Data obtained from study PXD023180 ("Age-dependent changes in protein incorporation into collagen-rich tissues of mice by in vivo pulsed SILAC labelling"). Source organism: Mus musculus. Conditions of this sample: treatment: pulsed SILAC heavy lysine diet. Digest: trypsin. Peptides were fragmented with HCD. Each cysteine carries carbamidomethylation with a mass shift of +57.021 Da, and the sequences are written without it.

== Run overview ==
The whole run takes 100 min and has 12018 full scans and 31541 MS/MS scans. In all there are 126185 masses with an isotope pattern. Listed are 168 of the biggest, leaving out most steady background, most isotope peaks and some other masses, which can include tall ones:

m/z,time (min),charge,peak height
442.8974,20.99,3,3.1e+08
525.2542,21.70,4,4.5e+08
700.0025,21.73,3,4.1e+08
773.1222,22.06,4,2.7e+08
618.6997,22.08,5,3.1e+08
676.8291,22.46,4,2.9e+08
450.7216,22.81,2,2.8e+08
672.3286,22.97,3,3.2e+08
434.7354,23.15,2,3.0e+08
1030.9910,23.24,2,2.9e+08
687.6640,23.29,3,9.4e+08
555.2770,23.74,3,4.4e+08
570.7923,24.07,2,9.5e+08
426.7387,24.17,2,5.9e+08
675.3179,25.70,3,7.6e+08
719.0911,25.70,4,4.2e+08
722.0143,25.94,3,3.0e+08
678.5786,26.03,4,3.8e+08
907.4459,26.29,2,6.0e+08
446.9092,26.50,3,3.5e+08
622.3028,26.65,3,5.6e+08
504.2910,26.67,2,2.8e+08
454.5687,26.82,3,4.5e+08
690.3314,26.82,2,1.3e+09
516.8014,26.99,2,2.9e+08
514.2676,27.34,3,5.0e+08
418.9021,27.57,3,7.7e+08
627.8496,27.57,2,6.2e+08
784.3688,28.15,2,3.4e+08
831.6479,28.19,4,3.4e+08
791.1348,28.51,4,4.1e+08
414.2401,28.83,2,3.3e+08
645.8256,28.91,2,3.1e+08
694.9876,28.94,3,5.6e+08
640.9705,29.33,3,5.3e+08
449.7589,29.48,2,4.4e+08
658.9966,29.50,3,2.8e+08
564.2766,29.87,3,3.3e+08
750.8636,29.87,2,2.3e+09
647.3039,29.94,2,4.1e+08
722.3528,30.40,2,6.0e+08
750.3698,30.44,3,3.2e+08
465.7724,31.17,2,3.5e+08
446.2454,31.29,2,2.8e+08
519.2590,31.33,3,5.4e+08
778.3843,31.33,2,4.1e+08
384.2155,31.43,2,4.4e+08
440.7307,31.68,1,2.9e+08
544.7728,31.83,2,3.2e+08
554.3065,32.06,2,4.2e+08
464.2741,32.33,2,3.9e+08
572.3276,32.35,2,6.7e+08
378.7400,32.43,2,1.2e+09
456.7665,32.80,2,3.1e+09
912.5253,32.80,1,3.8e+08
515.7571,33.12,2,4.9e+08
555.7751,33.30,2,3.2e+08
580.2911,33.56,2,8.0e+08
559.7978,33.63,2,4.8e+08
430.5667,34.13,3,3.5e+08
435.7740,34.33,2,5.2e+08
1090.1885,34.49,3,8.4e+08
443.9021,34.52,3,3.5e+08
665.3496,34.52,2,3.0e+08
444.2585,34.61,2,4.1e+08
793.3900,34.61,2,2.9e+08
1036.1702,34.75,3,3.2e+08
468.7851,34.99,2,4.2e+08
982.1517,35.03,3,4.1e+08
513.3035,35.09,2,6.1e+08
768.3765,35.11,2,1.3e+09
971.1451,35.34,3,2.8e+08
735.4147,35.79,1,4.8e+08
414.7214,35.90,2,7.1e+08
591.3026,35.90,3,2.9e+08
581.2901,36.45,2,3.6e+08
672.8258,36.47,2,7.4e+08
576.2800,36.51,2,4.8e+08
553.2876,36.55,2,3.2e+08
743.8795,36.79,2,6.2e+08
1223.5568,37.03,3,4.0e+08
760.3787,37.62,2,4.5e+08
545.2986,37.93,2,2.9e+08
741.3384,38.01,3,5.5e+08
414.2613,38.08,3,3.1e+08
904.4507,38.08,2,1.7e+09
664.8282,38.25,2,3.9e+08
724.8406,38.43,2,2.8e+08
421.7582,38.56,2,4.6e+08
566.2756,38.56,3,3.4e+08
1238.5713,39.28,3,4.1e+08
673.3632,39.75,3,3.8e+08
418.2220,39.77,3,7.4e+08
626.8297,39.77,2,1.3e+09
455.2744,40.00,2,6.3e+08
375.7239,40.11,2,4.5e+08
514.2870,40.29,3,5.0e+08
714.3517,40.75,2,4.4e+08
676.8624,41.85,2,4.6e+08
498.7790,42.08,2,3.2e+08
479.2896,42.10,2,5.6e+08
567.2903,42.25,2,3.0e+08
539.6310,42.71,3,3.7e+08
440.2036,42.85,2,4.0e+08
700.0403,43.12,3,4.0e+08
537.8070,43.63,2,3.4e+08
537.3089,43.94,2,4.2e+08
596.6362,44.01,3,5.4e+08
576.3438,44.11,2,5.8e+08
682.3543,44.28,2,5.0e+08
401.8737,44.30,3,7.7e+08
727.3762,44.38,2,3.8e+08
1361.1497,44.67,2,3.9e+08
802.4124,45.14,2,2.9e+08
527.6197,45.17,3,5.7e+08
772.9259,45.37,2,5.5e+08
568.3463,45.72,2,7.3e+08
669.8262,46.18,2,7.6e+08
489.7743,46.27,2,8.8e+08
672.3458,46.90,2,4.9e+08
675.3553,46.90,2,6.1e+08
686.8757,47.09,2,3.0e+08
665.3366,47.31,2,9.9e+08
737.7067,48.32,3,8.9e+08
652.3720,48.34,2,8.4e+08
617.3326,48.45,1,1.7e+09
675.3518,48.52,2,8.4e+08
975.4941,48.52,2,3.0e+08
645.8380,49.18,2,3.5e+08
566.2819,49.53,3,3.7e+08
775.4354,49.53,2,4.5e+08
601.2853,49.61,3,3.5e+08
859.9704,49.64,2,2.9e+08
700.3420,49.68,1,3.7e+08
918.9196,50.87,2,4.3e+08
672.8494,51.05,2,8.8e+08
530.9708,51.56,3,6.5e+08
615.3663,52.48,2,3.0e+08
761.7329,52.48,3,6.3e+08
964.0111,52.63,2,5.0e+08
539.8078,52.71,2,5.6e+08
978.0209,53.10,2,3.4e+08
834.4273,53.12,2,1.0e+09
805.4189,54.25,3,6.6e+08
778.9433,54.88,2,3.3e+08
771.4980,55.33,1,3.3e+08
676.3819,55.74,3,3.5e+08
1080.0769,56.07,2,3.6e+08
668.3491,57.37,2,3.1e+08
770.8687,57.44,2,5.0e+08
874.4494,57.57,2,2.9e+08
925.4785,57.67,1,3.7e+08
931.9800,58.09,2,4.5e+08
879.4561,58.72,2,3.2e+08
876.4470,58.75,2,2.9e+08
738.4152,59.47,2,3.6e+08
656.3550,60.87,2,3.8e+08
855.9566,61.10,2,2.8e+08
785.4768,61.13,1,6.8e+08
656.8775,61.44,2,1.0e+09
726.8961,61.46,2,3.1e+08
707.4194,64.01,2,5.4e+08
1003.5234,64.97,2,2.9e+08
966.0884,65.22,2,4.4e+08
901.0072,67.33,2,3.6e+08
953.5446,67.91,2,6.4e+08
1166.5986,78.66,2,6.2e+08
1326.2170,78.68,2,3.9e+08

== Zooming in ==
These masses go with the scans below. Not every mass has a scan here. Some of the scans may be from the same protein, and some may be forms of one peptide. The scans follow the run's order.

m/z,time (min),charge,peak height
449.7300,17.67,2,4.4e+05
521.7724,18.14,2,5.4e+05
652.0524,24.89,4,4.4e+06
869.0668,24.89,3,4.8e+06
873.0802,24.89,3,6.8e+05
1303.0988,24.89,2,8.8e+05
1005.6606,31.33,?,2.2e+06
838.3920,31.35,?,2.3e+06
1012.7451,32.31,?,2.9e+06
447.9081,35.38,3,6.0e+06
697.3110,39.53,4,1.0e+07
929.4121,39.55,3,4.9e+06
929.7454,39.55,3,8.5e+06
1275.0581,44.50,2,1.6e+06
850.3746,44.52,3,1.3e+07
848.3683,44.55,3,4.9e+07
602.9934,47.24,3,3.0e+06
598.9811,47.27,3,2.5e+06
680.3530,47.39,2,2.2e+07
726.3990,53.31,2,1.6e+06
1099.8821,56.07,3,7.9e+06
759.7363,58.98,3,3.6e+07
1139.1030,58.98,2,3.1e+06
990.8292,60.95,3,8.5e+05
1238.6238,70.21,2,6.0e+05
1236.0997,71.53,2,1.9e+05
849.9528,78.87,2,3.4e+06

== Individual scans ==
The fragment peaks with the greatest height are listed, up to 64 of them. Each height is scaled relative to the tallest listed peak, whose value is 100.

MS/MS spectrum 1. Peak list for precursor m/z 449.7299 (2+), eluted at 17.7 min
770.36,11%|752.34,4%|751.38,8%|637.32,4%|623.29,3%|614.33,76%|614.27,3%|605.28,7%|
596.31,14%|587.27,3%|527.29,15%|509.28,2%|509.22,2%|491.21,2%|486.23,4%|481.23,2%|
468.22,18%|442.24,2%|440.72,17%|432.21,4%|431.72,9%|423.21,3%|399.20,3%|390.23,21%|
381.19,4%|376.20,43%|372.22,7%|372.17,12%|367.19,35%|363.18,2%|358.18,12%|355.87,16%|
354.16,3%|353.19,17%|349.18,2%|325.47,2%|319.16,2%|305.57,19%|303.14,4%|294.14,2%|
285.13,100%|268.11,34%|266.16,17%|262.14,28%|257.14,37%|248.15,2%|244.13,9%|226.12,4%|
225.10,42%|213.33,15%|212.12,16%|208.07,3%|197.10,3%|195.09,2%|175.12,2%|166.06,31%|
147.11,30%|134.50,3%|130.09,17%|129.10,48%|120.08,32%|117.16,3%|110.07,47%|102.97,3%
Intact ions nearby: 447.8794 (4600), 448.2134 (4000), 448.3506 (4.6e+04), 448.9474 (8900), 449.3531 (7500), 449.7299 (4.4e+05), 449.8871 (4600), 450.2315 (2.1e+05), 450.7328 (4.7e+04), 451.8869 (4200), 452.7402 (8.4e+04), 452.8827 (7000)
Interpretation: FHSHKDK [almost certain]
Labelled peaks: 110.07 imm(H); 120.08 imm(F); 129.10 y1-H2O; 130.09 y1-NH3; 147.11 y1; 197.10 HS-CO internal; 225.10 HS internal; 244.13 y2-H2O; 257.14 a2; 262.14 y2; 266.16 HK internal; 285.13 b2; 319.16 b5²⁺; 353.19 SHK internal; 354.16 b3-H2O; 367.19 y6-H2O²⁺; 372.17 b3; 372.22 y3-H2O; 376.20 y6²⁺; 381.19 HKD internal; 390.23 y3; 440.72 p-H2O²⁺; 468.22 SHKD internal; 481.23 a4; 491.21 b4-H2O; 509.22 b4; 509.28 y4-H2O; 527.29 y4; 596.31 y5-H2O; 614.33 y5; 637.32 b5; 751.38 y6; 752.34 b6

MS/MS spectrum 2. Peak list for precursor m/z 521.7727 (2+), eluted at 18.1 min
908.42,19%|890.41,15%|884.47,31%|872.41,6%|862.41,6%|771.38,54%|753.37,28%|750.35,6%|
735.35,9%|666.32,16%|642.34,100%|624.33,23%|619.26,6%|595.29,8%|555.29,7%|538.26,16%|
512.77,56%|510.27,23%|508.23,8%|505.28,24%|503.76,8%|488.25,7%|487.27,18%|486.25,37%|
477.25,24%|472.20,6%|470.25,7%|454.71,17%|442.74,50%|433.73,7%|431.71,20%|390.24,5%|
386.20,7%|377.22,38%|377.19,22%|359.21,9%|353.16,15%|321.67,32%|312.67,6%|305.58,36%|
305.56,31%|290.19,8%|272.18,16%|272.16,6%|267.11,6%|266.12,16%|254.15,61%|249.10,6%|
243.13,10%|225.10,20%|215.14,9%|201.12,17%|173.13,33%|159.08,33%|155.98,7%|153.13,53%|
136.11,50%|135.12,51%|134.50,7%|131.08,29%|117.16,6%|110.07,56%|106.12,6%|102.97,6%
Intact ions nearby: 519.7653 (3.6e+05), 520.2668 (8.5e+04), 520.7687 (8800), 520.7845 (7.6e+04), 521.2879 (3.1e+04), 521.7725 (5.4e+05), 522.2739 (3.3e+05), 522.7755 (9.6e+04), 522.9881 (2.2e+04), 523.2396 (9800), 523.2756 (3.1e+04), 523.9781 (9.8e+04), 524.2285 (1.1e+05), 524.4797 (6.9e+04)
Interpretation: ASLEHQSHK[Label:13C(6)] [almost certain]
Labelled peaks: 110.07 imm(H); 131.08 a2; 135.12 y1-H2O; 136.11 y1-NH3; 153.13 y1; 159.08 b2; 173.13 SL-CO internal; 201.12 SL internal; 215.14 LE-CO internal; 225.10 SH internal; 243.13 LE internal; 249.10 EH-H2O internal; 254.15 b3-H2O; 266.12 HQ internal; 267.11 EH internal; 272.16 b3; 272.18 y2-H2O; 290.19 y2; 312.67 y5-H2O²⁺; 321.67 y5²⁺; 353.16 HQS internal; 359.21 y3-H2O; 377.22 y3; 386.20 y6²⁺; 433.73 y7-H2O²⁺; 442.74 y7²⁺; 477.25 y8-H2O²⁺; 486.25 y8²⁺; 487.27 y4-H2O; 488.25 y4-NH3; 505.28 y4; 510.27 a5; 512.77 p-H2O²⁺; 538.26 b5; 624.33 y5-H2O; 642.34 y5; 666.32 b6; 771.38 y6; 862.41 a8; 872.41 b8-H2O; 884.47 y7; 890.41 b8

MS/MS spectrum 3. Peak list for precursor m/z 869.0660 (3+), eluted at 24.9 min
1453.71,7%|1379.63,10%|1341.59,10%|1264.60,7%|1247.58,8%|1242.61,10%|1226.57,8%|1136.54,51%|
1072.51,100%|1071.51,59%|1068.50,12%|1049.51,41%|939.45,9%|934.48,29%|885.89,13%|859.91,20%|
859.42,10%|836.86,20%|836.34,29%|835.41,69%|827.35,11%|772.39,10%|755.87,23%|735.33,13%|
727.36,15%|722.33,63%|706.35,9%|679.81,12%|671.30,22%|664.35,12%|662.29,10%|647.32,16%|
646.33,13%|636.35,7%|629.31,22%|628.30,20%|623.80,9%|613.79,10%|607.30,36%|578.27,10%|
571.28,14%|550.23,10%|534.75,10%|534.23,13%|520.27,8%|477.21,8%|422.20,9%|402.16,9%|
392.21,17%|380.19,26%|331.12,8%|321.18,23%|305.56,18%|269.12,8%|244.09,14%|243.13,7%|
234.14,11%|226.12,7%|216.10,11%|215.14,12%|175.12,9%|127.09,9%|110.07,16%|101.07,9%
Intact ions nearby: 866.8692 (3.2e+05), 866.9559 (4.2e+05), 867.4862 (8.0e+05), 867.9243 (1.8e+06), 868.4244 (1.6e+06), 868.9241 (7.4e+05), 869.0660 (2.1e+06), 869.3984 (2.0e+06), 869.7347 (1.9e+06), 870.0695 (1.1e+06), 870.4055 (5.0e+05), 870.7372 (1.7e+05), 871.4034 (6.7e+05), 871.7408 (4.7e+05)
Interpretation: LEHSKESQESADQSDVIDSQASSK [almost certain]
Labelled peaks: 101.07 imm(Q); 110.07 imm(H); 215.14 a2; 216.10 SQ internal; 234.14 y2; 243.13 b2; 244.09 DQ internal; 321.18 y3; 331.12 DQS internal; 380.19 b3; 392.21 y4; 402.16 SADQ internal; 520.27 y5; 534.75 b9²⁺; 578.27 b10²⁺; 607.30 y6; 613.79 b11²⁺; 623.80 y12-H2O²⁺; 662.29 b12-H2O²⁺; 671.30 b12²⁺; 706.35 b6-H2O; 722.33 y7; 735.33 b13²⁺; 827.35 b15-H2O²⁺; 835.41 y8; 885.89 b16²⁺; 934.48 y9; 939.45 b8; 1049.51 y10; 1068.50 b9; 1136.54 y11; 1226.57 b11; 1247.58 y12-NH3; 1264.60 y12; 1341.59 b12; 1379.63 y13

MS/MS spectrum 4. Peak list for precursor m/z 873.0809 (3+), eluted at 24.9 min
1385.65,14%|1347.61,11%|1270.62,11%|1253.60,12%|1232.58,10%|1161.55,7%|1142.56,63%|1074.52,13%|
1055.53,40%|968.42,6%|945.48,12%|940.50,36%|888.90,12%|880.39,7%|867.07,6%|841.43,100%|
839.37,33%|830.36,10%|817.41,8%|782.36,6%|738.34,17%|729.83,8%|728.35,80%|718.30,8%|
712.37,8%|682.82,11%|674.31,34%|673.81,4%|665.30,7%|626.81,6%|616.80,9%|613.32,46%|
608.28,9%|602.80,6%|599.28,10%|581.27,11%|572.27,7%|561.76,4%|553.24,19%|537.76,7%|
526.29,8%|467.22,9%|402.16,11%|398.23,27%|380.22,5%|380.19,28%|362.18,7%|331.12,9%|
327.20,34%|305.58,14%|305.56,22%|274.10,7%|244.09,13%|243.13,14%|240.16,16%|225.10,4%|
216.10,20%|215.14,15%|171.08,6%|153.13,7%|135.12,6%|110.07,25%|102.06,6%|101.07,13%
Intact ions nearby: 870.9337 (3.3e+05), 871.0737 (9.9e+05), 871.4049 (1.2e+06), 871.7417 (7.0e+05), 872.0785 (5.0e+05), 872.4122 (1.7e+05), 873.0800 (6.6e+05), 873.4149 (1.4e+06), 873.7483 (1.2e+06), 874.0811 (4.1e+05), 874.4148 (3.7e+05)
Interpretation: LEHSK[Label:13C(6)]ESQESADQSDVIDSQASSK[Label:13C(6)] [almost certain]
Labelled peaks: 101.07 imm(Q); 102.06 imm(E); 110.07 imm(H); 135.12 y1-H2O; 153.13 y1; 215.14 a2; 216.10 SQ internal; 225.10 HS internal; 240.16 y2; 243.13 b2; 244.09 DQ internal; 274.10 SAD internal; 327.20 y3; 331.12 DQS internal; 362.18 b3-H2O; 380.19 b3; 380.22 y4-H2O; 398.23 y4; 402.16 SADQ internal; 467.22 b4; 526.29 y5; 537.76 b9²⁺; 572.27 b10-H2O²⁺; 581.27 b10²⁺; 608.28 b11-NH3²⁺; 613.32 y6; 616.80 b11²⁺; 626.81 y12-H2O²⁺; 665.30 b12-H2O²⁺; 674.31 b12²⁺; 712.37 b6-H2O; 728.35 y7; 729.83 b13-NH3²⁺; 738.34 b13²⁺; 817.41 b7; 830.36 b15-H2O²⁺; 839.37 b15²⁺; 841.43 y8; 867.07 p-H2O³⁺; 880.39 b16-NH3²⁺; 888.90 b16²⁺; 940.50 y9; 945.48 b8; 1055.53 y10; 1074.52 b9; 1142.56 y11; 1161.55 b10; 1232.58 b11; 1253.60 y12-NH3; 1270.62 y12; 1347.61 b12; 1385.65 y13

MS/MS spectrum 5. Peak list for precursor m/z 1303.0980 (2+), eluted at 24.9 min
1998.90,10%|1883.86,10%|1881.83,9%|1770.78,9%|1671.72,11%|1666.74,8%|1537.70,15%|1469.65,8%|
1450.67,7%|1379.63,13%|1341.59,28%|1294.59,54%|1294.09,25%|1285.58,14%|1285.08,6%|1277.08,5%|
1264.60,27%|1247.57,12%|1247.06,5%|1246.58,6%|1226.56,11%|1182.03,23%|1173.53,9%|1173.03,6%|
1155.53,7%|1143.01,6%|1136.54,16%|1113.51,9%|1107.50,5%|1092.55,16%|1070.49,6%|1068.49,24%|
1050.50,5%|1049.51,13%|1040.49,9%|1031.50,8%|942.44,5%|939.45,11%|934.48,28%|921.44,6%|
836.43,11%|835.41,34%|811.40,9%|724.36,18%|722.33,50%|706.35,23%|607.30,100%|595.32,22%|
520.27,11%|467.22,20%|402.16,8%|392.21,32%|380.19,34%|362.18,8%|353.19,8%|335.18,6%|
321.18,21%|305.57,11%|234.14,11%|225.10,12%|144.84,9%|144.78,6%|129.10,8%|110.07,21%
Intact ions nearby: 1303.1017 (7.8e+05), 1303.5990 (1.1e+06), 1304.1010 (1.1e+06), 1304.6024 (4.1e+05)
The same neutral mass as scan 3, in a different charge state and at about the same time. The peaks in common include that scan's y6, y7, y8, y9, y10, y11, y12 and y13.
Interpretation: LEHSKESQESADQSDVIDSQASSK [almost certain]
Labelled peaks: 110.07 imm(H); 129.10 y1-H2O; 225.10 HS internal; 234.14 y2; 321.18 y3; 335.18 HSK-H2O internal; 353.19 HSK internal; 362.18 b3-H2O; 380.19 b3; 392.21 y4; 402.16 SADQ internal; 467.22 b4; 520.27 y5; 595.32 b5; 607.30 y6; 706.35 b6-H2O; 722.33 y7; 724.36 b6; 811.40 b7; 835.41 y8; 836.43 y8+i; 921.44 b8-H2O; 934.48 y9; 939.45 b8; 942.44 b17²⁺; 1031.50 y10-H2O; 1040.49 a9; 1049.51 y10; 1068.49 b9; 1107.50 b20²⁺; 1113.51 y21²⁺; 1136.54 y11; 1143.01 b21²⁺; 1155.53 b10; 1173.03 y22-H2O²⁺; 1173.53 y22-H2O²⁺+i; 1182.03 y22²⁺; 1226.56 b11; 1247.57 y12-NH3; 1264.60 y12; 1294.09 p-H2O²⁺; 1294.59 p-NH3²⁺; 1341.59 b12; 1379.63 y13; 1450.67 y14; 1469.65 b13; 1537.70 y15; 1666.74 y16; 1671.72 b15; 1770.78 b16; 1881.83 y18; 1883.86 b17; 1998.90 b18

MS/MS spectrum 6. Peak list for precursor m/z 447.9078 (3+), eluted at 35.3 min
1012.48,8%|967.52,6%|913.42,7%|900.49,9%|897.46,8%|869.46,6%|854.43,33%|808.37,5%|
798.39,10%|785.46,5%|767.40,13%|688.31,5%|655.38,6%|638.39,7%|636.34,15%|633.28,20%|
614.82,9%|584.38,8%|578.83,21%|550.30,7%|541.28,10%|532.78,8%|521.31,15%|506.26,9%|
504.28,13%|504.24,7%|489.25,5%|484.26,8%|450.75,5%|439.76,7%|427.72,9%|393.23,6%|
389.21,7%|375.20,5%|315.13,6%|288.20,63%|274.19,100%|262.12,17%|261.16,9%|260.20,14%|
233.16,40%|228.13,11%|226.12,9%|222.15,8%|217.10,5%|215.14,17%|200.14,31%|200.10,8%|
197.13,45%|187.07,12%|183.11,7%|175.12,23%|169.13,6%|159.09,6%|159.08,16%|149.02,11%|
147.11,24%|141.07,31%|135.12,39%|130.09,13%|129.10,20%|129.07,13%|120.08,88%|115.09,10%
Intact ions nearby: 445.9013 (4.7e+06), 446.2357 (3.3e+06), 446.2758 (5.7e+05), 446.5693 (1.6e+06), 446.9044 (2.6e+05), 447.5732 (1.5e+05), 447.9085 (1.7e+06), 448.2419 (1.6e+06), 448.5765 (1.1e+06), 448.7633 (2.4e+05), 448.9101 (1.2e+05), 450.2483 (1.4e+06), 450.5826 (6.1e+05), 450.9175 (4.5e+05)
Interpretation: KMAHPAMFPRR [more likely than not]; else LTNAGYDYLALK [less likely]
The evidence is split between these peptides.
Labelled peaks for the leading candidate: 120.08 imm(F); 175.12 y1; 226.12 b4-NH3²⁺; 375.20 b7-H2O²⁺; 389.21 y6²⁺; 506.26 b9²⁺; 636.34 b6; 767.40 b7; 897.46 b8-NH3

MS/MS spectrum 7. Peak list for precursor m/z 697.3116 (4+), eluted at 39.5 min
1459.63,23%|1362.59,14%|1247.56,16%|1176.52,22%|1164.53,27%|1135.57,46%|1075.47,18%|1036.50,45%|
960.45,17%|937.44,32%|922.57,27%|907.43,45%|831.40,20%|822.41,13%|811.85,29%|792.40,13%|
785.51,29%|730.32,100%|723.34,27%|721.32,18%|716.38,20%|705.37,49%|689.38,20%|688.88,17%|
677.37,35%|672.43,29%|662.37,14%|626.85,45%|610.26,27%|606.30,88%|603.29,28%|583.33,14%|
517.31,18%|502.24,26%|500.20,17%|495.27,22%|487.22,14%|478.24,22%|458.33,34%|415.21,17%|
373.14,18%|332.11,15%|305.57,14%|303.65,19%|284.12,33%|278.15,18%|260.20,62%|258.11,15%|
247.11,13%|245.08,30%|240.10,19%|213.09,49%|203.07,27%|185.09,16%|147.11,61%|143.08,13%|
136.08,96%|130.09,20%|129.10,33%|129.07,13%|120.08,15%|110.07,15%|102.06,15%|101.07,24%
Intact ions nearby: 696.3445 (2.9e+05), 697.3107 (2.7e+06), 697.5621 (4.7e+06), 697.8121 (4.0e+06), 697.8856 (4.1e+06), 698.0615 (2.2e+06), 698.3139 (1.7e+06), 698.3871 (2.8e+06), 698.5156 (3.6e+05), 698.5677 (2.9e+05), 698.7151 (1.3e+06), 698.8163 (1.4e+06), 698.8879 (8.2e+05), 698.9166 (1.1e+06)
Interpretation: SRSFQVSDEQYPDATDEDLTSHMK [almost certain]
Labelled peaks: 101.07 imm(Q); 102.06 imm(E); 110.07 imm(H); 120.08 imm(F); 129.10 y1-H2O; 130.09 y1-NH3; 136.08 imm(Y); 147.11 y1; 185.09 PD-CO internal; 203.07 SD internal; 213.09 PD internal; 240.10 EQ-H2O internal; 245.08 DE internal; 258.11 EQ internal; 278.15 y2; 284.12 PDA internal; 303.65 b5²⁺; 332.11 SDE internal; 373.14 DEQ internal; 415.21 y3; 478.24 b4; 487.22 y13³⁺; 500.20 PDATD internal; 502.24 y4; 603.29 y5; 606.30 b5; 677.37 a6; 705.37 b6; 716.38 y6; 721.32 y13-H2O²⁺; 730.32 y13²⁺; 792.40 b7; 811.85 y14²⁺; 831.40 y7; 907.43 b8; 960.45 y8; 1075.47 y9; 1164.53 b10; 1176.52 y10; 1247.56 y11; 1362.59 y12; 1459.63 y13
Likely interfering peptide: AASDQHIVDVVLK/2 at m/z 697.89, with 143.08 b2; 260.20 y2; 458.33 y4; 610.26 b6; 672.43 y6; 723.34 b7; 785.51 y7; 822.41 b8; 922.57 y8; 937.44 b9; 1036.50 b10; 1135.57 b11

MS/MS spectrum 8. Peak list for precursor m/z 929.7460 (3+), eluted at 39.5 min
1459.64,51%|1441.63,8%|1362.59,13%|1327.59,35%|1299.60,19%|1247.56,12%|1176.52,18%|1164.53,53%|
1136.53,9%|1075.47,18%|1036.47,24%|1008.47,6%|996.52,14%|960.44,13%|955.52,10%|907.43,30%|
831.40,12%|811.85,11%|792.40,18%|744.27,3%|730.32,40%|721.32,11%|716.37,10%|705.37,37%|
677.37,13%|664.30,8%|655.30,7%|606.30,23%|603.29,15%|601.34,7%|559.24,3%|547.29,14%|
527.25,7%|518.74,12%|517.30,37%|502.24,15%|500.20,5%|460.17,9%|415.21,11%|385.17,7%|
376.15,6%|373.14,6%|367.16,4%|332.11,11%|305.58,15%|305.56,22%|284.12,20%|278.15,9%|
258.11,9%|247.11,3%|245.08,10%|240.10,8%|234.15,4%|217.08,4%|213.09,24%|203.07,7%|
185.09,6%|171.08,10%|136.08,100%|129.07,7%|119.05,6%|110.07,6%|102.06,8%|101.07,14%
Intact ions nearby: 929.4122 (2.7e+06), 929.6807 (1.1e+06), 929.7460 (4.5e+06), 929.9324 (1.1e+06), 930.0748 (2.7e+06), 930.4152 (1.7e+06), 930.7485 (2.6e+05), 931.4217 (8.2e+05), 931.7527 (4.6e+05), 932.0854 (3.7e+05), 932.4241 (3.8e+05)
Interpretation: SRSFQVSDEQYPDATDEDLTSHMK picked at isotope +1 [almost certain]
Labelled peaks: 101.07 imm(Q); 102.06 imm(E); 110.07 imm(H); 136.08 imm(Y); 185.09 PD-CO internal; 203.07 SD internal; 213.09 PD internal; 217.08 TD internal; 240.10 EQ-H2O internal; 245.08 DE internal; 258.11 EQ internal; 278.15 y2; 284.12 PDA internal; 332.11 SDE internal; 373.14 DEQ internal; 376.15 YPD internal; 385.17 PDAT internal; 415.21 y3; 460.17 SDEQ internal; 500.20 PDATD internal; 502.24 y4; 518.74 b9²⁺; 603.29 y5; 606.30 b5; 655.30 b11-H2O²⁺; 664.30 b11²⁺; 677.37 a6; 705.37 b6; 716.37 y6; 721.32 y13-H2O²⁺; 730.32 y13²⁺; 792.40 b7; 811.85 y14²⁺; 831.40 y7; 907.43 b8; 960.44 y8; 1008.47 a9; 1036.47 b9; 1075.47 y9; 1136.53 a10; 1164.53 b10; 1176.52 y10; 1247.56 y11; 1299.60 a11; 1327.59 b11; 1362.59 y12; 1441.63 y13-H2O; 1459.64 y13

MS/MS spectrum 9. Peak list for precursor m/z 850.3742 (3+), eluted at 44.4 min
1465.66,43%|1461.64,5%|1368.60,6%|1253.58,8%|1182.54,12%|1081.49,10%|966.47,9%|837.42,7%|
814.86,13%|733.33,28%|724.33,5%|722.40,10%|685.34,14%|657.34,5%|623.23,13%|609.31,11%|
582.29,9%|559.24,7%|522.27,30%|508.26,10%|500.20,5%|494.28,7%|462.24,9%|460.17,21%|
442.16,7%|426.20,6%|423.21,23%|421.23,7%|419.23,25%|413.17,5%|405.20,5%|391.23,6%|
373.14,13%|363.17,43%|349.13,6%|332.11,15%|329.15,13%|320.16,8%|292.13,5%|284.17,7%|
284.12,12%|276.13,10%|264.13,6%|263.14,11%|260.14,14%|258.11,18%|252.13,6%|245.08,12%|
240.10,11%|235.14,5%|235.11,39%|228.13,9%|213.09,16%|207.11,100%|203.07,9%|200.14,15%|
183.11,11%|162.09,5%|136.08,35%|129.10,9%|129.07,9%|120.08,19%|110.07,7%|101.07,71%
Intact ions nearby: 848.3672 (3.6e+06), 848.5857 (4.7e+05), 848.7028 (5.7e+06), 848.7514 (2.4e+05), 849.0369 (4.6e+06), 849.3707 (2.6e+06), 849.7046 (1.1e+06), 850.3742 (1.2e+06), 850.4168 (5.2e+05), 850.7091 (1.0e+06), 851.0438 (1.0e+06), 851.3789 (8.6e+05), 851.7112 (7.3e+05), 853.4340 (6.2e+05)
Interpretation: SFQVSDEQYPDATDEDLTSHMK[Label:13C(6)] [almost certain]
Labelled peaks: 101.07 imm(Q); 110.07 imm(H); 120.08 imm(F); 136.08 imm(Y); 200.14 QV-CO internal; 203.07 SD internal; 207.11 a2; 213.09 PD internal; 228.13 QV internal; 235.11 b2; 240.10 EQ-H2O internal; 245.08 DE internal; 258.11 EQ internal; 264.13 QY-CO internal; 276.13 FQ internal; 284.12 PDA internal; 284.17 y2; 292.13 QY internal; 332.11 SDE internal; 363.17 b3; 373.14 DEQ internal; 421.23 y3; 460.17 SDEQ internal; 462.24 b4; 500.20 PDATD internal; 508.26 y4; 609.31 y5; 722.40 y6; 724.33 y13-H2O²⁺; 733.33 y13²⁺; 814.86 y14²⁺; 837.42 y7; 966.47 y8; 1081.49 y9; 1182.54 y10; 1253.58 y11; 1368.60 y12; 1465.66 y13

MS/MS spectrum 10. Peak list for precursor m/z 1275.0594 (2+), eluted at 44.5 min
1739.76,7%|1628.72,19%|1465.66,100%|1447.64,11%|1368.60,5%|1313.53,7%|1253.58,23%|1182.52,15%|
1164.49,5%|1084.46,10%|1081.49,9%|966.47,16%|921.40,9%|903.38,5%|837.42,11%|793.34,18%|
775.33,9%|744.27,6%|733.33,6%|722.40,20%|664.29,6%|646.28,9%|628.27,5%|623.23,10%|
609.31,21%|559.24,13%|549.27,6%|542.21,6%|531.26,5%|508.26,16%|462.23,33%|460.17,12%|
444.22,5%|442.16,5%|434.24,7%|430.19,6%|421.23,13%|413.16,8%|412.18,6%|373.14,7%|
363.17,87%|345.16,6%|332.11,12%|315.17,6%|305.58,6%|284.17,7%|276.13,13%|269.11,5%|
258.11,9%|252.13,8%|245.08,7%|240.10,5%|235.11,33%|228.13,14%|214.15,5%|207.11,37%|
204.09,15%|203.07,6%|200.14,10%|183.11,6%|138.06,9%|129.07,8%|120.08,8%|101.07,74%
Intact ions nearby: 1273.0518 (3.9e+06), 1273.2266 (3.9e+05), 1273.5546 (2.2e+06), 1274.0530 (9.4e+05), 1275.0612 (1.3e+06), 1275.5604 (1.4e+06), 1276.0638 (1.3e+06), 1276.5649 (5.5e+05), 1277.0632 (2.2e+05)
The same neutral mass as scan 9, at another charge and at about the same time. Recurring here: that scan's y6, y7, y8, y9, y11, y12, y13 and y13²⁺.
Interpretation: SFQVSDEQYPDATDEDLTSHMK[Label:13C(6)] [almost certain]
Labelled peaks: 101.07 imm(Q); 120.08 imm(F); 200.14 QV-CO internal; 203.07 SD internal; 207.11 a2; 228.13 QV internal; 235.11 b2; 240.10 EQ-H2O internal; 245.08 DE internal; 258.11 EQ internal; 269.11 HM internal; 276.13 FQ internal; 284.17 y2; 315.17 QVS internal; 332.11 SDE internal; 345.16 b3-H2O; 363.17 b3; 373.14 DEQ internal; 421.23 y3; 430.19 QVSD internal; 434.24 a4; 444.22 b4-H2O; 460.17 SDEQ internal; 462.23 b4; 508.26 y4; 531.26 b5-H2O; 549.27 b5; 609.31 y5; 646.28 b6-H2O; 664.29 b6; 722.40 y6; 733.33 y13²⁺; 775.33 b7-H2O; 793.34 b7; 837.42 y7; 903.38 b8-H2O; 921.40 b8; 966.47 y8; 1081.49 y9; 1084.46 b9; 1164.49 b10-NH3; 1253.58 y11; 1368.60 y12; 1447.64 y13-H2O; 1465.66 y13; 1628.72 y14; 1739.76 y15-NH3

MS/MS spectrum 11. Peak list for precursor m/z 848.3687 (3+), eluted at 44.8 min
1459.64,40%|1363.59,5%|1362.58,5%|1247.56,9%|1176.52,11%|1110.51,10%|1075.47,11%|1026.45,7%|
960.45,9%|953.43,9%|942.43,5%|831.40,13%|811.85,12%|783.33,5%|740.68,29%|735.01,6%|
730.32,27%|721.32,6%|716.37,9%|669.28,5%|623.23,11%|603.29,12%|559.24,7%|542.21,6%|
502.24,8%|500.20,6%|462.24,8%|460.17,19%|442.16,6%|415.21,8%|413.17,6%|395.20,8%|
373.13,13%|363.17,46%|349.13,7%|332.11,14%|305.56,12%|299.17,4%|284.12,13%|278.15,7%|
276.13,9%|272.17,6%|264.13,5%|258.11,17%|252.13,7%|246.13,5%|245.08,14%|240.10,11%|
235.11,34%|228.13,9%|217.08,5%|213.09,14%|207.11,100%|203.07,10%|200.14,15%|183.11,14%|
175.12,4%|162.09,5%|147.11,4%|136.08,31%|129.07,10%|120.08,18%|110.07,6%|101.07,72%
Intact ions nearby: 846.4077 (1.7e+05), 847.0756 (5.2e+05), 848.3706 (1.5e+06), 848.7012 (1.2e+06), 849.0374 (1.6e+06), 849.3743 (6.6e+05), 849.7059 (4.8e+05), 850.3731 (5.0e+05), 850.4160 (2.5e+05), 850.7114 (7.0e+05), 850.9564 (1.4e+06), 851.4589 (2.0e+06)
Relative to scan 9, this peptide measures about 6.02 Da lighter. Shared peaks include that scan's b2, b3 and b4. Shifted by that mass: that scan's y2 to 278.15, y3 to 415.21, y4 to 502.24, y5 to 603.29, y6 to 716.37.
Interpretation: SFQVSDEQYPDATDEDLTSHMK [almost certain]
Labelled peaks: 101.07 imm(Q); 110.07 imm(H); 120.08 imm(F); 136.08 imm(Y); 147.11 y1; 200.14 QV-CO internal; 203.07 SD internal; 207.11 a2; 213.09 PD internal; 217.08 TD internal; 228.13 QV internal; 235.11 b2; 240.10 EQ-H2O internal; 245.08 DE internal; 258.11 EQ internal; 276.13 FQ internal; 278.15 y2; 284.12 PDA internal; 332.11 SDE internal; 363.17 b3; 373.13 DEQ internal; 415.21 y3; 460.17 SDEQ internal; 462.24 b4; 500.20 PDATD internal; 502.24 y4; 603.29 y5; 716.37 y6; 721.32 y13-H2O²⁺; 730.32 y13²⁺; 811.85 y14²⁺; 831.40 y7; 942.43 y8-H2O; 960.45 y8; 1075.47 y9; 1176.52 y10; 1247.56 y11; 1362.58 y12; 1363.59 y12+i; 1459.64 y13

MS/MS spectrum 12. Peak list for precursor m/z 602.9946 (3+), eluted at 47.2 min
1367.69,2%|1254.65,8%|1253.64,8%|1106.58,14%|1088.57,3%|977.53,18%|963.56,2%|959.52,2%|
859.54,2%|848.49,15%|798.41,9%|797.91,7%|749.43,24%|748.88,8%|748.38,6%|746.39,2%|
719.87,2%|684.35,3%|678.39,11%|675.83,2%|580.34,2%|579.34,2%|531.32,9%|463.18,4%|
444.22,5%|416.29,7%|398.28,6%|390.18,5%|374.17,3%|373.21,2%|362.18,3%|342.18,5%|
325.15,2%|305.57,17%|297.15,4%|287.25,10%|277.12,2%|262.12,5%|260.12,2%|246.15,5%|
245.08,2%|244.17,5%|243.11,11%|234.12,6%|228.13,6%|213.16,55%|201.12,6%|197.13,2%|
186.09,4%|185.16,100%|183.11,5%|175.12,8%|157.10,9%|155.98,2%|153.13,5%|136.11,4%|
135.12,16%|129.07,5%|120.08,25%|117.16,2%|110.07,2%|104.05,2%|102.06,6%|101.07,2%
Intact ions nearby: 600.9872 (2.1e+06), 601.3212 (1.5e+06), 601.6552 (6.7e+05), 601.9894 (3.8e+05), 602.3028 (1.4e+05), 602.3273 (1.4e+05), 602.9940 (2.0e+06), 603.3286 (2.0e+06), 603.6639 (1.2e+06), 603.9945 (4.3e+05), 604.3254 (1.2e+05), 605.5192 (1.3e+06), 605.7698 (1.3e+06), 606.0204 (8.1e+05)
Interpretation: VLVGANFEEVAFDEK[Label:13C(6)]K[Label:13C(6)] [almost certain]
Labelled peaks: 101.07 GA-CO internal; 102.06 imm(E); 120.08 imm(F); 129.07 GA internal; 135.12 y1-H2O; 136.11 y1-NH3; 153.13 y1; 157.10 VG internal; 185.16 a2; 186.09 AN internal; 213.16 b2; 228.13 VGA internal; 234.12 NF-CO internal; 243.11 GAN internal; 245.08 DE internal; 262.12 NF internal; 277.12 FE internal; 287.25 y2; 342.18 VGAN internal; 390.18 GANF internal; 398.28 y3-H2O; 416.29 y3; 463.18 AFDE internal; 531.32 y4; 675.83 y11-NH3²⁺; 678.39 y5; 684.35 y11²⁺; 719.87 y12²⁺; 748.38 y13²⁺; 748.88 y13²⁺+i; 749.43 y6; 797.91 y14²⁺; 798.41 y14²⁺+i; 848.49 y7; 977.53 y8; 1088.57 y9-H2O; 1106.58 y9; 1253.64 y10; 1254.65 y10+i; 1367.69 y11

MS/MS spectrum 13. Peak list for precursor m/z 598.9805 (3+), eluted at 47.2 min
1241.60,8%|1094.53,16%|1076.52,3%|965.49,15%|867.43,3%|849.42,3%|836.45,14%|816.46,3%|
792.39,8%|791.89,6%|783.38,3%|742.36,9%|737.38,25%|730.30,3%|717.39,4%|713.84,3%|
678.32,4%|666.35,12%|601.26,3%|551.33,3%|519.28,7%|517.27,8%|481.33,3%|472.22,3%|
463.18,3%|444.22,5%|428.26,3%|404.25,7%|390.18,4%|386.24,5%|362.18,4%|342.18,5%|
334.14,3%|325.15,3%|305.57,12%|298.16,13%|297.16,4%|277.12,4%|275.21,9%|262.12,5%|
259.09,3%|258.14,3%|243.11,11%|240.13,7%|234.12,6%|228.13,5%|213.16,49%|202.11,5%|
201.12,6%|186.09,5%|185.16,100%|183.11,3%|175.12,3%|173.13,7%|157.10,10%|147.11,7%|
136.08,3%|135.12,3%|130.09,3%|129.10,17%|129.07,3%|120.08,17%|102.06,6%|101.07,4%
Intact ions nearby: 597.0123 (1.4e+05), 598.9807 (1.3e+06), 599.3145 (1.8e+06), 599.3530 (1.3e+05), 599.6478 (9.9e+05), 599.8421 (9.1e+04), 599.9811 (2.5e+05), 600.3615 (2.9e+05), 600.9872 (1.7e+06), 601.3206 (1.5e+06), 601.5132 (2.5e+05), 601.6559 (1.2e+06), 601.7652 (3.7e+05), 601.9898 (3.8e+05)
Relative to scan 12, the neutral mass is about 12.04 Da lighter. The peaks in common include that scan's b2. Shifted by that mass: that scan's y2 to 275.21, y3 to 404.25, y4 to 519.28, y5 to 666.35, y6 to 737.38.
Interpretation: VLVGANFEEVAFDEKK [almost certain]
Labelled peaks: 101.07 GA-CO internal; 102.06 imm(E); 120.08 imm(F); 129.07 GA internal; 129.10 y1-H2O; 130.09 y1-NH3; 147.11 y1; 157.10 VG internal; 185.16 a2; 186.09 AN internal; 213.16 b2; 228.13 VGA internal; 234.12 NF-CO internal; 240.13 EK-H2O internal; 243.11 GAN internal; 258.14 EK internal; 259.09 EE internal; 262.12 NF internal; 275.21 y2; 277.12 FE internal; 334.14 AFD internal; 342.18 VGAN internal; 386.24 y3-H2O; 390.18 GANF internal; 404.25 y3; 463.18 AFDE internal; 519.28 y4; 666.35 y5; 678.32 y11²⁺; 713.84 y12²⁺; 737.38 y6; 742.36 y13²⁺; 783.38 y14-NH3²⁺; 791.89 y14²⁺; 792.39 y14²⁺+i; 836.45 y7; 965.49 y8; 1076.52 y9-H2O; 1094.53 y9; 1241.60 y10

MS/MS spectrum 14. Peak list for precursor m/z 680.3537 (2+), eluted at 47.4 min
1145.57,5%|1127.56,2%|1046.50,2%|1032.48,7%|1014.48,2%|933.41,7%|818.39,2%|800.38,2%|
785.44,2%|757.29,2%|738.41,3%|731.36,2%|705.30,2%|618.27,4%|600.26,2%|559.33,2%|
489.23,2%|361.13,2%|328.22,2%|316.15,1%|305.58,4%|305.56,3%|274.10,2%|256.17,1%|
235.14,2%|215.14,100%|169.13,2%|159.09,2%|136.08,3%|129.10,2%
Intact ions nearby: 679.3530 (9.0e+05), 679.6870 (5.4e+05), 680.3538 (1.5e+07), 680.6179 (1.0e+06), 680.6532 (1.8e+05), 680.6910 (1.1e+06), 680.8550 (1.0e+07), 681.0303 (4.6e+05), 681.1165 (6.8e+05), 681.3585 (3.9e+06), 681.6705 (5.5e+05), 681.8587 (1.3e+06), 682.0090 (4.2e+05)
Interpretation: SGESKESLDVIPV [almost certain]
Labelled peaks: 215.14 y2; 274.10 b3; 316.15 SLD internal; 328.22 y3; 361.13 b4; 489.23 b5; 600.26 b6-H2O; 618.27 b6; 705.30 b7; 800.38 b8-H2O; 818.39 b8; 933.41 b9; 1014.48 b10-H2O; 1032.48 b10; 1127.56 b11-H2O; 1145.57 b11

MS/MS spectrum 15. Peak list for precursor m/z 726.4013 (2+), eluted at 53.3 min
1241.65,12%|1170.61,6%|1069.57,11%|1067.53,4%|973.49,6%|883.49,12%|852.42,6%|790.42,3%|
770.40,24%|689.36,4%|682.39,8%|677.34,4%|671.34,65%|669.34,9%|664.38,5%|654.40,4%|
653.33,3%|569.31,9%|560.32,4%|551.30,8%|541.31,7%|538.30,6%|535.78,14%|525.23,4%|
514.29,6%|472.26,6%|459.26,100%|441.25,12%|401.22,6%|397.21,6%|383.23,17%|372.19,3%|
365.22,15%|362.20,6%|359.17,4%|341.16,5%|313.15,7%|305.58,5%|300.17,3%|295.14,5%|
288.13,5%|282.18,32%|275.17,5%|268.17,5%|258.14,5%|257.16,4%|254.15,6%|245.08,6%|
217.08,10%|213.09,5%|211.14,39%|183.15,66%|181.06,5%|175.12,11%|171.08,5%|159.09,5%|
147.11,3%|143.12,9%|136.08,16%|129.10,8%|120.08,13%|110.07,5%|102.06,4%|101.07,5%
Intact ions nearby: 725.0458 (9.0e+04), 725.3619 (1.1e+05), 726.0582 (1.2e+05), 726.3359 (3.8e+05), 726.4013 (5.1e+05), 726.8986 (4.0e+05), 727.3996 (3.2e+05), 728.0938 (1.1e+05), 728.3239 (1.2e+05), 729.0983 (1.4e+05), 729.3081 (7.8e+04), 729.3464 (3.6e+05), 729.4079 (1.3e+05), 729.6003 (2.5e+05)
Interpretation: PIATWLVPDPSQK [almost certain]
Labelled peaks: 101.07 imm(Q); 129.10 y1-H2O; 147.11 y1; 159.09 imm(W); 183.15 a2; 211.14 b2; 213.09 PD internal; 257.16 y2-H2O; 258.14 y2-NH3; 275.17 y2; 282.18 b3; 288.13 TW internal; 295.14 PSQ-H2O internal; 300.17 WL internal; 313.15 PSQ internal; 341.16 ATW-H2O internal; 359.17 ATW internal; 362.20 y3; 365.22 b4-H2O; 383.23 b4; 401.22 TWL internal; 441.25 y4-H2O; 459.26 y4; 472.26 IATW internal; 525.23 PDPSQ internal; 541.31 a5; 551.30 b5-H2O; 569.31 b5; 653.33 y6-H2O; 654.40 a6; 664.38 b6-H2O; 671.34 y6; 682.39 b6; 770.40 y7; 883.49 y8; 1069.57 y9; 1170.61 y10; 1241.65 y11

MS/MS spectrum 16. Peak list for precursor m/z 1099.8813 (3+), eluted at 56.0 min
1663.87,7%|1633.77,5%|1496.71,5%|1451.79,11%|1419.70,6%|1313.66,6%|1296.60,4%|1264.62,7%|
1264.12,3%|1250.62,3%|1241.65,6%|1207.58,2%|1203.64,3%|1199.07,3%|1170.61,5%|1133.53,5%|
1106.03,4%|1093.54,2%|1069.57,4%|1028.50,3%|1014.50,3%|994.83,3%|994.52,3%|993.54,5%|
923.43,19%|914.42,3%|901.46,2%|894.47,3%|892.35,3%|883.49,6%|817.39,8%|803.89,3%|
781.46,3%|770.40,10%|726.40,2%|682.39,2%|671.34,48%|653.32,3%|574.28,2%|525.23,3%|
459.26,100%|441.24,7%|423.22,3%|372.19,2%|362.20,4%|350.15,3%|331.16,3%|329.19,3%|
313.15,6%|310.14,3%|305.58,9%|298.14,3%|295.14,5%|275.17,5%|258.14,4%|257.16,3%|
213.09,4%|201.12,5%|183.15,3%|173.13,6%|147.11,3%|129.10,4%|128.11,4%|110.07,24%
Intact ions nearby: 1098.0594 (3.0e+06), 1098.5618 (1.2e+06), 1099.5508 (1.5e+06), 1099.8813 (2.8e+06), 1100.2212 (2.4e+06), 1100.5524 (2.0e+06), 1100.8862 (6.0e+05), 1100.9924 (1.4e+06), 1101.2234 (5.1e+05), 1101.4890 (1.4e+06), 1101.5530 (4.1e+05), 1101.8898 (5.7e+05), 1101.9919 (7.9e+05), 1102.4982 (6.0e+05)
Interpretation: VTDSGSSEEKLYSLHPDPIATWLVPDPSQK picked at isotope +1 [almost certain]
Labelled peaks: 110.07 imm(H); 129.10 y1-H2O; 147.11 y1; 173.13 a2; 201.12 b2; 213.09 PD internal; 257.16 y2-H2O; 258.14 y2-NH3; 275.17 y2; 295.14 PSQ-H2O internal; 298.14 b3-H2O; 310.14 PDP internal; 313.15 PSQ internal; 350.15 HPD internal; 362.20 y3; 423.22 PDPI internal; 441.24 y4-H2O; 459.26 y4; 525.23 PDPSQ internal; 574.28 y5; 653.32 y6-H2O; 671.34 y6; 682.39 PIATWL internal; 726.40 y13²⁺; 770.40 y7; 817.39 b15²⁺; 883.49 y8; 892.35 b9; 914.42 b17-H2O²⁺; 923.43 b17²⁺; 1028.50 b19²⁺; 1069.57 y9; 1093.54 p-H2O³⁺; 1106.03 b21-NH3²⁺; 1133.53 b11; 1170.61 y10; 1199.07 b22-NH3²⁺; 1207.58 b22²⁺; 1241.65 y11; 1264.12 b23²⁺; 1264.62 b23²⁺+i; 1296.60 b12; 1313.66 b24²⁺; 1419.70 b26²⁺; 1451.79 y13; 1496.71 b14; 1633.77 b15; 1663.87 y15

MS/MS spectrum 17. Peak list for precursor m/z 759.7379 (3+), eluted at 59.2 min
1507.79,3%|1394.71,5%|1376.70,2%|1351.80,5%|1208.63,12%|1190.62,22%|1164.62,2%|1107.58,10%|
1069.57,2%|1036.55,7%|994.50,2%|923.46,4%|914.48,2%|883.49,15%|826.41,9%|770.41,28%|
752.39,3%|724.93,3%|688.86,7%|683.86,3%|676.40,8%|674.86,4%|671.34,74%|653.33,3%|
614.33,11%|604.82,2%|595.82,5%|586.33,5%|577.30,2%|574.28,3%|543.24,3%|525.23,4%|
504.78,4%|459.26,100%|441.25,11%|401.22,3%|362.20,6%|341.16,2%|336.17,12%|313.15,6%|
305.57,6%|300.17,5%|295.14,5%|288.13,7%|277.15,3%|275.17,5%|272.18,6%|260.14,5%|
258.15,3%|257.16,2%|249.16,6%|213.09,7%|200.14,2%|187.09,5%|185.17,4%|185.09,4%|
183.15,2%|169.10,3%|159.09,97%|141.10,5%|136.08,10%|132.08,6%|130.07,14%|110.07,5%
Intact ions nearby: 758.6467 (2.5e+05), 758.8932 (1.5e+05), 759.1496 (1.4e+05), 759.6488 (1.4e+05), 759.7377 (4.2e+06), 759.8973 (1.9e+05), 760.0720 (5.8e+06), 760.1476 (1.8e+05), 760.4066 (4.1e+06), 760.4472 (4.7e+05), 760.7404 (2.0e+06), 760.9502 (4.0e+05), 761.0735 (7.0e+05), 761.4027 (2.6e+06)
Compared with scan 15, the neutral mass is about 825.40 Da heavier. Shared peaks include scan 15's y2, y3, y4, y6, y7, y8 and y9. Shifted by that mass: that scan's b2 to 1036.55 (b9 here), b3 to 1107.58 (b10 here), b4 to 1208.63 (b11 here), b5 to 1394.71 (b12 here), b6 to 1507.79 (b13 here).
Interpretation: LYSLHPDPIATWLVPDPSQK [almost certain]
Labelled peaks: 110.07 imm(H); 136.08 imm(Y); 159.09 imm(W); 185.09 PS internal; 213.09 PD internal; 249.16 a2; 257.16 y2-H2O; 258.15 y2-NH3; 260.14 TW-CO internal; 272.18 WL-CO internal; 275.17 y2; 277.15 b2; 288.13 TW internal; 295.14 PSQ-H2O internal; 300.17 WL internal; 313.15 PSQ internal; 336.17 y6²⁺; 362.20 y3; 401.22 TWL internal; 441.25 y4-H2O; 459.26 y4; 525.23 PDPSQ internal; 574.28 y5; 577.30 y10-NH3²⁺; 586.33 a5; 595.82 b11-H2O²⁺; 604.82 b11²⁺; 614.33 b5; 653.33 y6-H2O; 671.34 y6; 688.86 b12-H2O²⁺; 752.39 y7-H2O; 770.41 y7; 826.41 b7; 883.49 y8; 923.46 b8; 1036.55 b9; 1069.57 y9; 1107.58 b10; 1190.62 b11-H2O; 1208.63 b11; 1376.70 b12-H2O; 1394.71 b12; 1507.79 b13

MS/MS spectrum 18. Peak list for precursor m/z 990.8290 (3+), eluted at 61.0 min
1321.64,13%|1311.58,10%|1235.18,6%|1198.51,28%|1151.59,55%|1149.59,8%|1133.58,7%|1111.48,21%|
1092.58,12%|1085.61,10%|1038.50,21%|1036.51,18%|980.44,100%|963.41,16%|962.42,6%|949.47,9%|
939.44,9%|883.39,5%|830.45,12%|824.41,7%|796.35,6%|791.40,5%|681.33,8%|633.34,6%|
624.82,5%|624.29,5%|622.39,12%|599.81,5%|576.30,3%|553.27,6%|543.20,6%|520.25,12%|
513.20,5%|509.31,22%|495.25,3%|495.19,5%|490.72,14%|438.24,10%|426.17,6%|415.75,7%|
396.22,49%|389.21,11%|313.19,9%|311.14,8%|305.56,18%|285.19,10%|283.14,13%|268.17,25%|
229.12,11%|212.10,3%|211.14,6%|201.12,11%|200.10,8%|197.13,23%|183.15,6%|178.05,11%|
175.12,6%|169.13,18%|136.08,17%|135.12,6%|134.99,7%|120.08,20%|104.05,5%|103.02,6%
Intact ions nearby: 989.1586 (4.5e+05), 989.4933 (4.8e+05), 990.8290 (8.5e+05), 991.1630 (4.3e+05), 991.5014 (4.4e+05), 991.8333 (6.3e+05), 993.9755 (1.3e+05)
Interpretation: SGESK[Label:13C(6)]ESLDVIPVAQLLSMPSDQDNNGK[Label:13C(6)] [almost certain]
Labelled peaks: 104.05 imm(M); 135.12 y1-H2O; 169.13 PV-CO internal; 183.15 IP-CO internal; 197.13 PV internal; 200.10 AQ internal; 201.12 SL internal; 211.14 IP internal; 229.12 LD internal; 268.17 PVA internal; 313.19 AQL internal; 396.22 PVAQ internal; 438.24 y4; 490.72 y9²⁺; 495.25 b5; 509.31 PVAQL internal; 543.20 PSDQD internal; 553.27 y5; 576.30 b11²⁺; 622.39 PVAQLL internal; 624.29 b6; 624.82 b12²⁺; 681.33 y6; 796.35 y7; 824.41 b8; 830.45 b16²⁺; 883.39 y8; 939.44 b9; 962.42 y9-H2O; 963.41 y9-NH3; 980.44 y9; 1038.50 b10; 1111.48 y10; 1133.58 b11-H2O; 1151.59 b11; 1198.51 y11; 1311.58 y12

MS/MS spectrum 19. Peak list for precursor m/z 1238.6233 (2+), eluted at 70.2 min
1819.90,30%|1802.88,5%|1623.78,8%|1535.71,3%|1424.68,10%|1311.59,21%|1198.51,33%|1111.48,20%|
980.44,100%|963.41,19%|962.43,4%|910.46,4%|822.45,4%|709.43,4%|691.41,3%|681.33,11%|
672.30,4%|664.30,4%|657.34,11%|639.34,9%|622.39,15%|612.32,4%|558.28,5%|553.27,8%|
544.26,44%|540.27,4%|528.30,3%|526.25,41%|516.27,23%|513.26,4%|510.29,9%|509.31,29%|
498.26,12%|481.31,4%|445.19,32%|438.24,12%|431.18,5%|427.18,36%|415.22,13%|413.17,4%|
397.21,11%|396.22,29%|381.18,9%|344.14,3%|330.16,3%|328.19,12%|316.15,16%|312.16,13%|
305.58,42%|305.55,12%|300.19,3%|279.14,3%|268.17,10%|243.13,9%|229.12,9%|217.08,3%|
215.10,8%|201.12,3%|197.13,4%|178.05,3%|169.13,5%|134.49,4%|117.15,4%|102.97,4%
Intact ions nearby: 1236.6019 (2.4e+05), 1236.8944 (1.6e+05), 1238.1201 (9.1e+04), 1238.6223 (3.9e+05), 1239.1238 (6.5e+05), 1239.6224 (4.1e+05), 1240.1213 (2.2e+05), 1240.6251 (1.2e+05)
Compared with scan 18, the neutral mass is about 494.23 Da lighter. Recurring here: that scan's y4, y5, y6, y9, y10, y11 and y12. Shifted by that mass: scan 18's b9 to 445.19 (b4 here), b10 to 544.26 (b5 here), b11 to 657.34 (b6 here).
Interpretation: ESLDVIPVAQLLSMPSDQDNNGK[Label:13C(6)] [almost certain]
Labelled peaks: 169.13 PV-CO internal; 197.13 PV internal; 201.12 SL internal; 215.10 DV internal; 217.08 b2; 229.12 LD internal; 268.17 PVA internal; 312.16 b3-H2O; 316.15 SLD internal; 328.19 LDV internal; 330.16 b3; 396.22 PVAQ internal; 415.22 SLDV internal; 427.18 b4-H2O; 438.24 y4; 445.19 b4; 509.31 PVAQL internal; 516.27 a5; 526.25 b5-H2O; 544.26 b5; 553.27 y5; 622.39 PVAQLL internal; 639.34 b6-H2O; 657.34 b6; 664.30 y6-NH3; 681.33 y6; 910.46 y17²⁺; 962.43 y9-H2O; 963.41 y9-NH3; 980.44 y9; 1111.48 y10; 1198.51 y11; 1311.59 y12; 1424.68 y13; 1535.71 y14-NH3; 1623.78 y15; 1802.88 y17-NH3; 1819.90 y17

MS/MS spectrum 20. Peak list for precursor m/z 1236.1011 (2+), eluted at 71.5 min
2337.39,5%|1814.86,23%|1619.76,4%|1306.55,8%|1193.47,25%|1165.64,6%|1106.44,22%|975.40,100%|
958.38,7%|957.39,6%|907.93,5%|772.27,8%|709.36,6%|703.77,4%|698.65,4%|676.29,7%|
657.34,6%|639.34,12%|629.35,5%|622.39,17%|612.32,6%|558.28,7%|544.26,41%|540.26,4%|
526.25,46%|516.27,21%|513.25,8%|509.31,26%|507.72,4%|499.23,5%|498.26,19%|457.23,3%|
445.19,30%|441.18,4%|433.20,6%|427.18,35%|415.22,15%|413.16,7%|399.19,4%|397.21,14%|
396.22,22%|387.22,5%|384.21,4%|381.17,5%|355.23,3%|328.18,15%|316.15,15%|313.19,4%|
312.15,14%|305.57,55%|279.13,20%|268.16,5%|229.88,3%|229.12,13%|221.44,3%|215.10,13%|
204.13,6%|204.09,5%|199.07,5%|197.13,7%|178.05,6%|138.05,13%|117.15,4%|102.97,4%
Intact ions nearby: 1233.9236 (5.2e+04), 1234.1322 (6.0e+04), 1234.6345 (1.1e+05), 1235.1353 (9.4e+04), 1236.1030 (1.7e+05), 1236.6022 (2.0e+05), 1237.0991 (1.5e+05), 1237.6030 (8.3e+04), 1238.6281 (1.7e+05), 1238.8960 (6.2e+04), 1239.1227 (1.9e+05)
Relative to scan 19, this peptide measures about 5.04 Da lighter. Shared peaks include scan 19's b4, b5 and b6. Moved by the same mass: that scan's y4 to 433.20, y6 to 676.29, y9 to 975.40, y10 to 1106.44, y11 to 1193.47.
Interpretation: ESLDVIPVAQLLSMPSDQDNN[Deamidated]GK [more likely than not]; else ESLDVIPVAQLLSMPSDQDN[Deamidated]NGK [less likely]
Too few site-determining ions to place the modification firmly.
Labelled peaks for the leading candidate: 197.13 PV internal; 199.07 b2-H2O; 204.13 y2; 215.10 DV internal; 229.12 LD internal; 268.16 PVA internal; 312.15 b3-H2O; 313.19 AQL internal; 316.15 SLD internal; 328.18 LDV internal; 355.23 QLL internal; 396.22 PVAQ internal; 415.22 SLDV internal; 427.18 b4-H2O; 433.20 y4; 445.19 b4; 509.31 PVAQL internal; 516.27 a5; 526.25 b5-H2O; 544.26 b5; 622.39 PVAQLL internal; 629.35 a6; 639.34 b6-H2O; 657.34 b6; 676.29 y6; 907.93 y17²⁺; 957.39 y9-H2O; 958.38 y9-H2O+i; 975.40 y9; 1106.44 y10; 1165.64 b11; 1193.47 y11; 1306.55 y12; 1814.86 y17

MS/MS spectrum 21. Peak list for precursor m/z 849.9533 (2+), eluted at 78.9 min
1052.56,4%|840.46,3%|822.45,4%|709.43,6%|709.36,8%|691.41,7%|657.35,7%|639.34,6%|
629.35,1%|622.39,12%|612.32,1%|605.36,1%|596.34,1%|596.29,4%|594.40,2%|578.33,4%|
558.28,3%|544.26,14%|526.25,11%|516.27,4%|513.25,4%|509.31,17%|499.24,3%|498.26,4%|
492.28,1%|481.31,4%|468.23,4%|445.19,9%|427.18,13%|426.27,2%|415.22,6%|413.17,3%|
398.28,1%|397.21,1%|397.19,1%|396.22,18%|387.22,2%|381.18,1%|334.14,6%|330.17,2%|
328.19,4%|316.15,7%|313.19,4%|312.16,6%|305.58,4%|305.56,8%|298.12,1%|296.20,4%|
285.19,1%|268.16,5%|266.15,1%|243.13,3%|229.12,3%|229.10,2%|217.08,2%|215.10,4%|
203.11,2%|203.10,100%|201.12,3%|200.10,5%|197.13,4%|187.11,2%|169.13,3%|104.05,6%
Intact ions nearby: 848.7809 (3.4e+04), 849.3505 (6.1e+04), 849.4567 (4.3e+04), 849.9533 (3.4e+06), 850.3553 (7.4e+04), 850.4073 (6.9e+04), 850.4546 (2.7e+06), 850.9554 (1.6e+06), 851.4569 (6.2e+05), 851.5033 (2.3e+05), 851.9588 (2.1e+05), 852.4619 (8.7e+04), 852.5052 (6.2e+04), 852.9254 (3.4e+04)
Against scan 19, the neutral mass is about 777.34 Da lighter. The peaks in common include scan 19's b2, b3, b4, b5 and b6. Shifted by that mass: that scan's y9 to 203.10 (y2 here), y10 to 334.14 (y3 here).
Interpretation: ESLDVIPVAQLLSMPS [almost certain]
Labelled peaks: 104.05 imm(M); 169.13 PV-CO internal; 187.11 DV-CO internal; 197.13 PV internal; 200.10 AQ internal; 201.12 SL internal; 203.10 y2; 215.10 DV internal; 217.08 b2; 229.10 MP internal; 229.12 LD internal; 268.16 PVA internal; 312.16 b3-H2O; 313.19 AQL internal; 316.15 SLD internal; 328.19 LDV internal; 330.17 b3; 334.14 y3; 396.22 PVAQ internal; 415.22 SLDV internal; 426.27 AQLL internal; 427.18 b4-H2O; 445.19 b4; 509.31 PVAQL internal; 516.27 a5; 526.25 b5-H2O; 544.26 b5; 622.39 PVAQLL internal; 629.35 a6; 639.34 b6-H2O; 657.35 b6; 1052.56 b10

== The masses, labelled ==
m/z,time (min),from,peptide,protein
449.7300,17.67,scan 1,FHSHKDK,Spp1
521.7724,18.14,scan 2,ASLEHQSHK[Label:13C(6)],Spp1
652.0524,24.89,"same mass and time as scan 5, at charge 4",LEHSKESQESADQSDVIDSQASSK,Spp1
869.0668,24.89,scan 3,LEHSKESQESADQSDVIDSQASSK,Spp1
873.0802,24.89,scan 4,LEHSK[Label:13C(6)]ESQESADQSDVIDSQASSK[Label:13C(6)],Spp1
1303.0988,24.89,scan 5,LEHSKESQESADQSDVIDSQASSK,Spp1
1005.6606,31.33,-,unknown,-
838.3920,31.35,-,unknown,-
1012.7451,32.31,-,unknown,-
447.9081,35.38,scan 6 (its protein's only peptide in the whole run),KMAHPAMFPRR (uncertain),"Tsc22d1, if the peptide is right (rests on one peptide)"
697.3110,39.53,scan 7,SRSFQVSDEQYPDATDEDLTSHMK,Spp1
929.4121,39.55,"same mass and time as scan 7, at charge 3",SRSFQVSDEQYPDATDEDLTSHMK,Spp1
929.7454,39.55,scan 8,SRSFQVSDEQYPDATDEDLTSHMK picked at isotope +1,Spp1
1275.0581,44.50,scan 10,SFQVSDEQYPDATDEDLTSHMK[Label:13C(6)],Spp1
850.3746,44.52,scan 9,SFQVSDEQYPDATDEDLTSHMK[Label:13C(6)],Spp1
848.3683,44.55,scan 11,SFQVSDEQYPDATDEDLTSHMK,Spp1
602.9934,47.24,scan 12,VLVGANFEEVAFDEK[Label:13C(6)]K[Label:13C(6)],P4hb
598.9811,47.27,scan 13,VLVGANFEEVAFDEKK,P4hb
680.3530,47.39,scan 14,SGESKESLDVIPV,Spp1
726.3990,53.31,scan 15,PIATWLVPDPSQK,Spp1
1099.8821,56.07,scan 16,VTDSGSSEEKLYSLHPDPIATWLVPDPSQK picked at isotope +1,Spp1
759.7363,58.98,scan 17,LYSLHPDPIATWLVPDPSQK,Spp1
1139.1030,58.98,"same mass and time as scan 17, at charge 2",LYSLHPDPIATWLVPDPSQK,Spp1
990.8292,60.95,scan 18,SGESK[Label:13C(6)]ESLDVIPVAQLLSMPSDQDNNGK[Label:13C(6)],Spp1
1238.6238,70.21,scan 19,ESLDVIPVAQLLSMPSDQDNNGK[Label:13C(6)],Spp1
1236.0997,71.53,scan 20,ESLDVIPVAQLLSMPSDQDNN[Deamidated]GK (site uncertain),Spp1
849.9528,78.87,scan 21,ESLDVIPVAQLLSMPS,Spp1

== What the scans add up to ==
- Scans 1, 2, 3, 4, 5, 7, 8, 9, 10, 11, 14, 15, 16, 17, 18, 19, 20 and 21: 12 peptides of Osteopontin (Spp1, P10923). These scans cover residues 21-50, 156-207 and 225-264 of its 294 residues.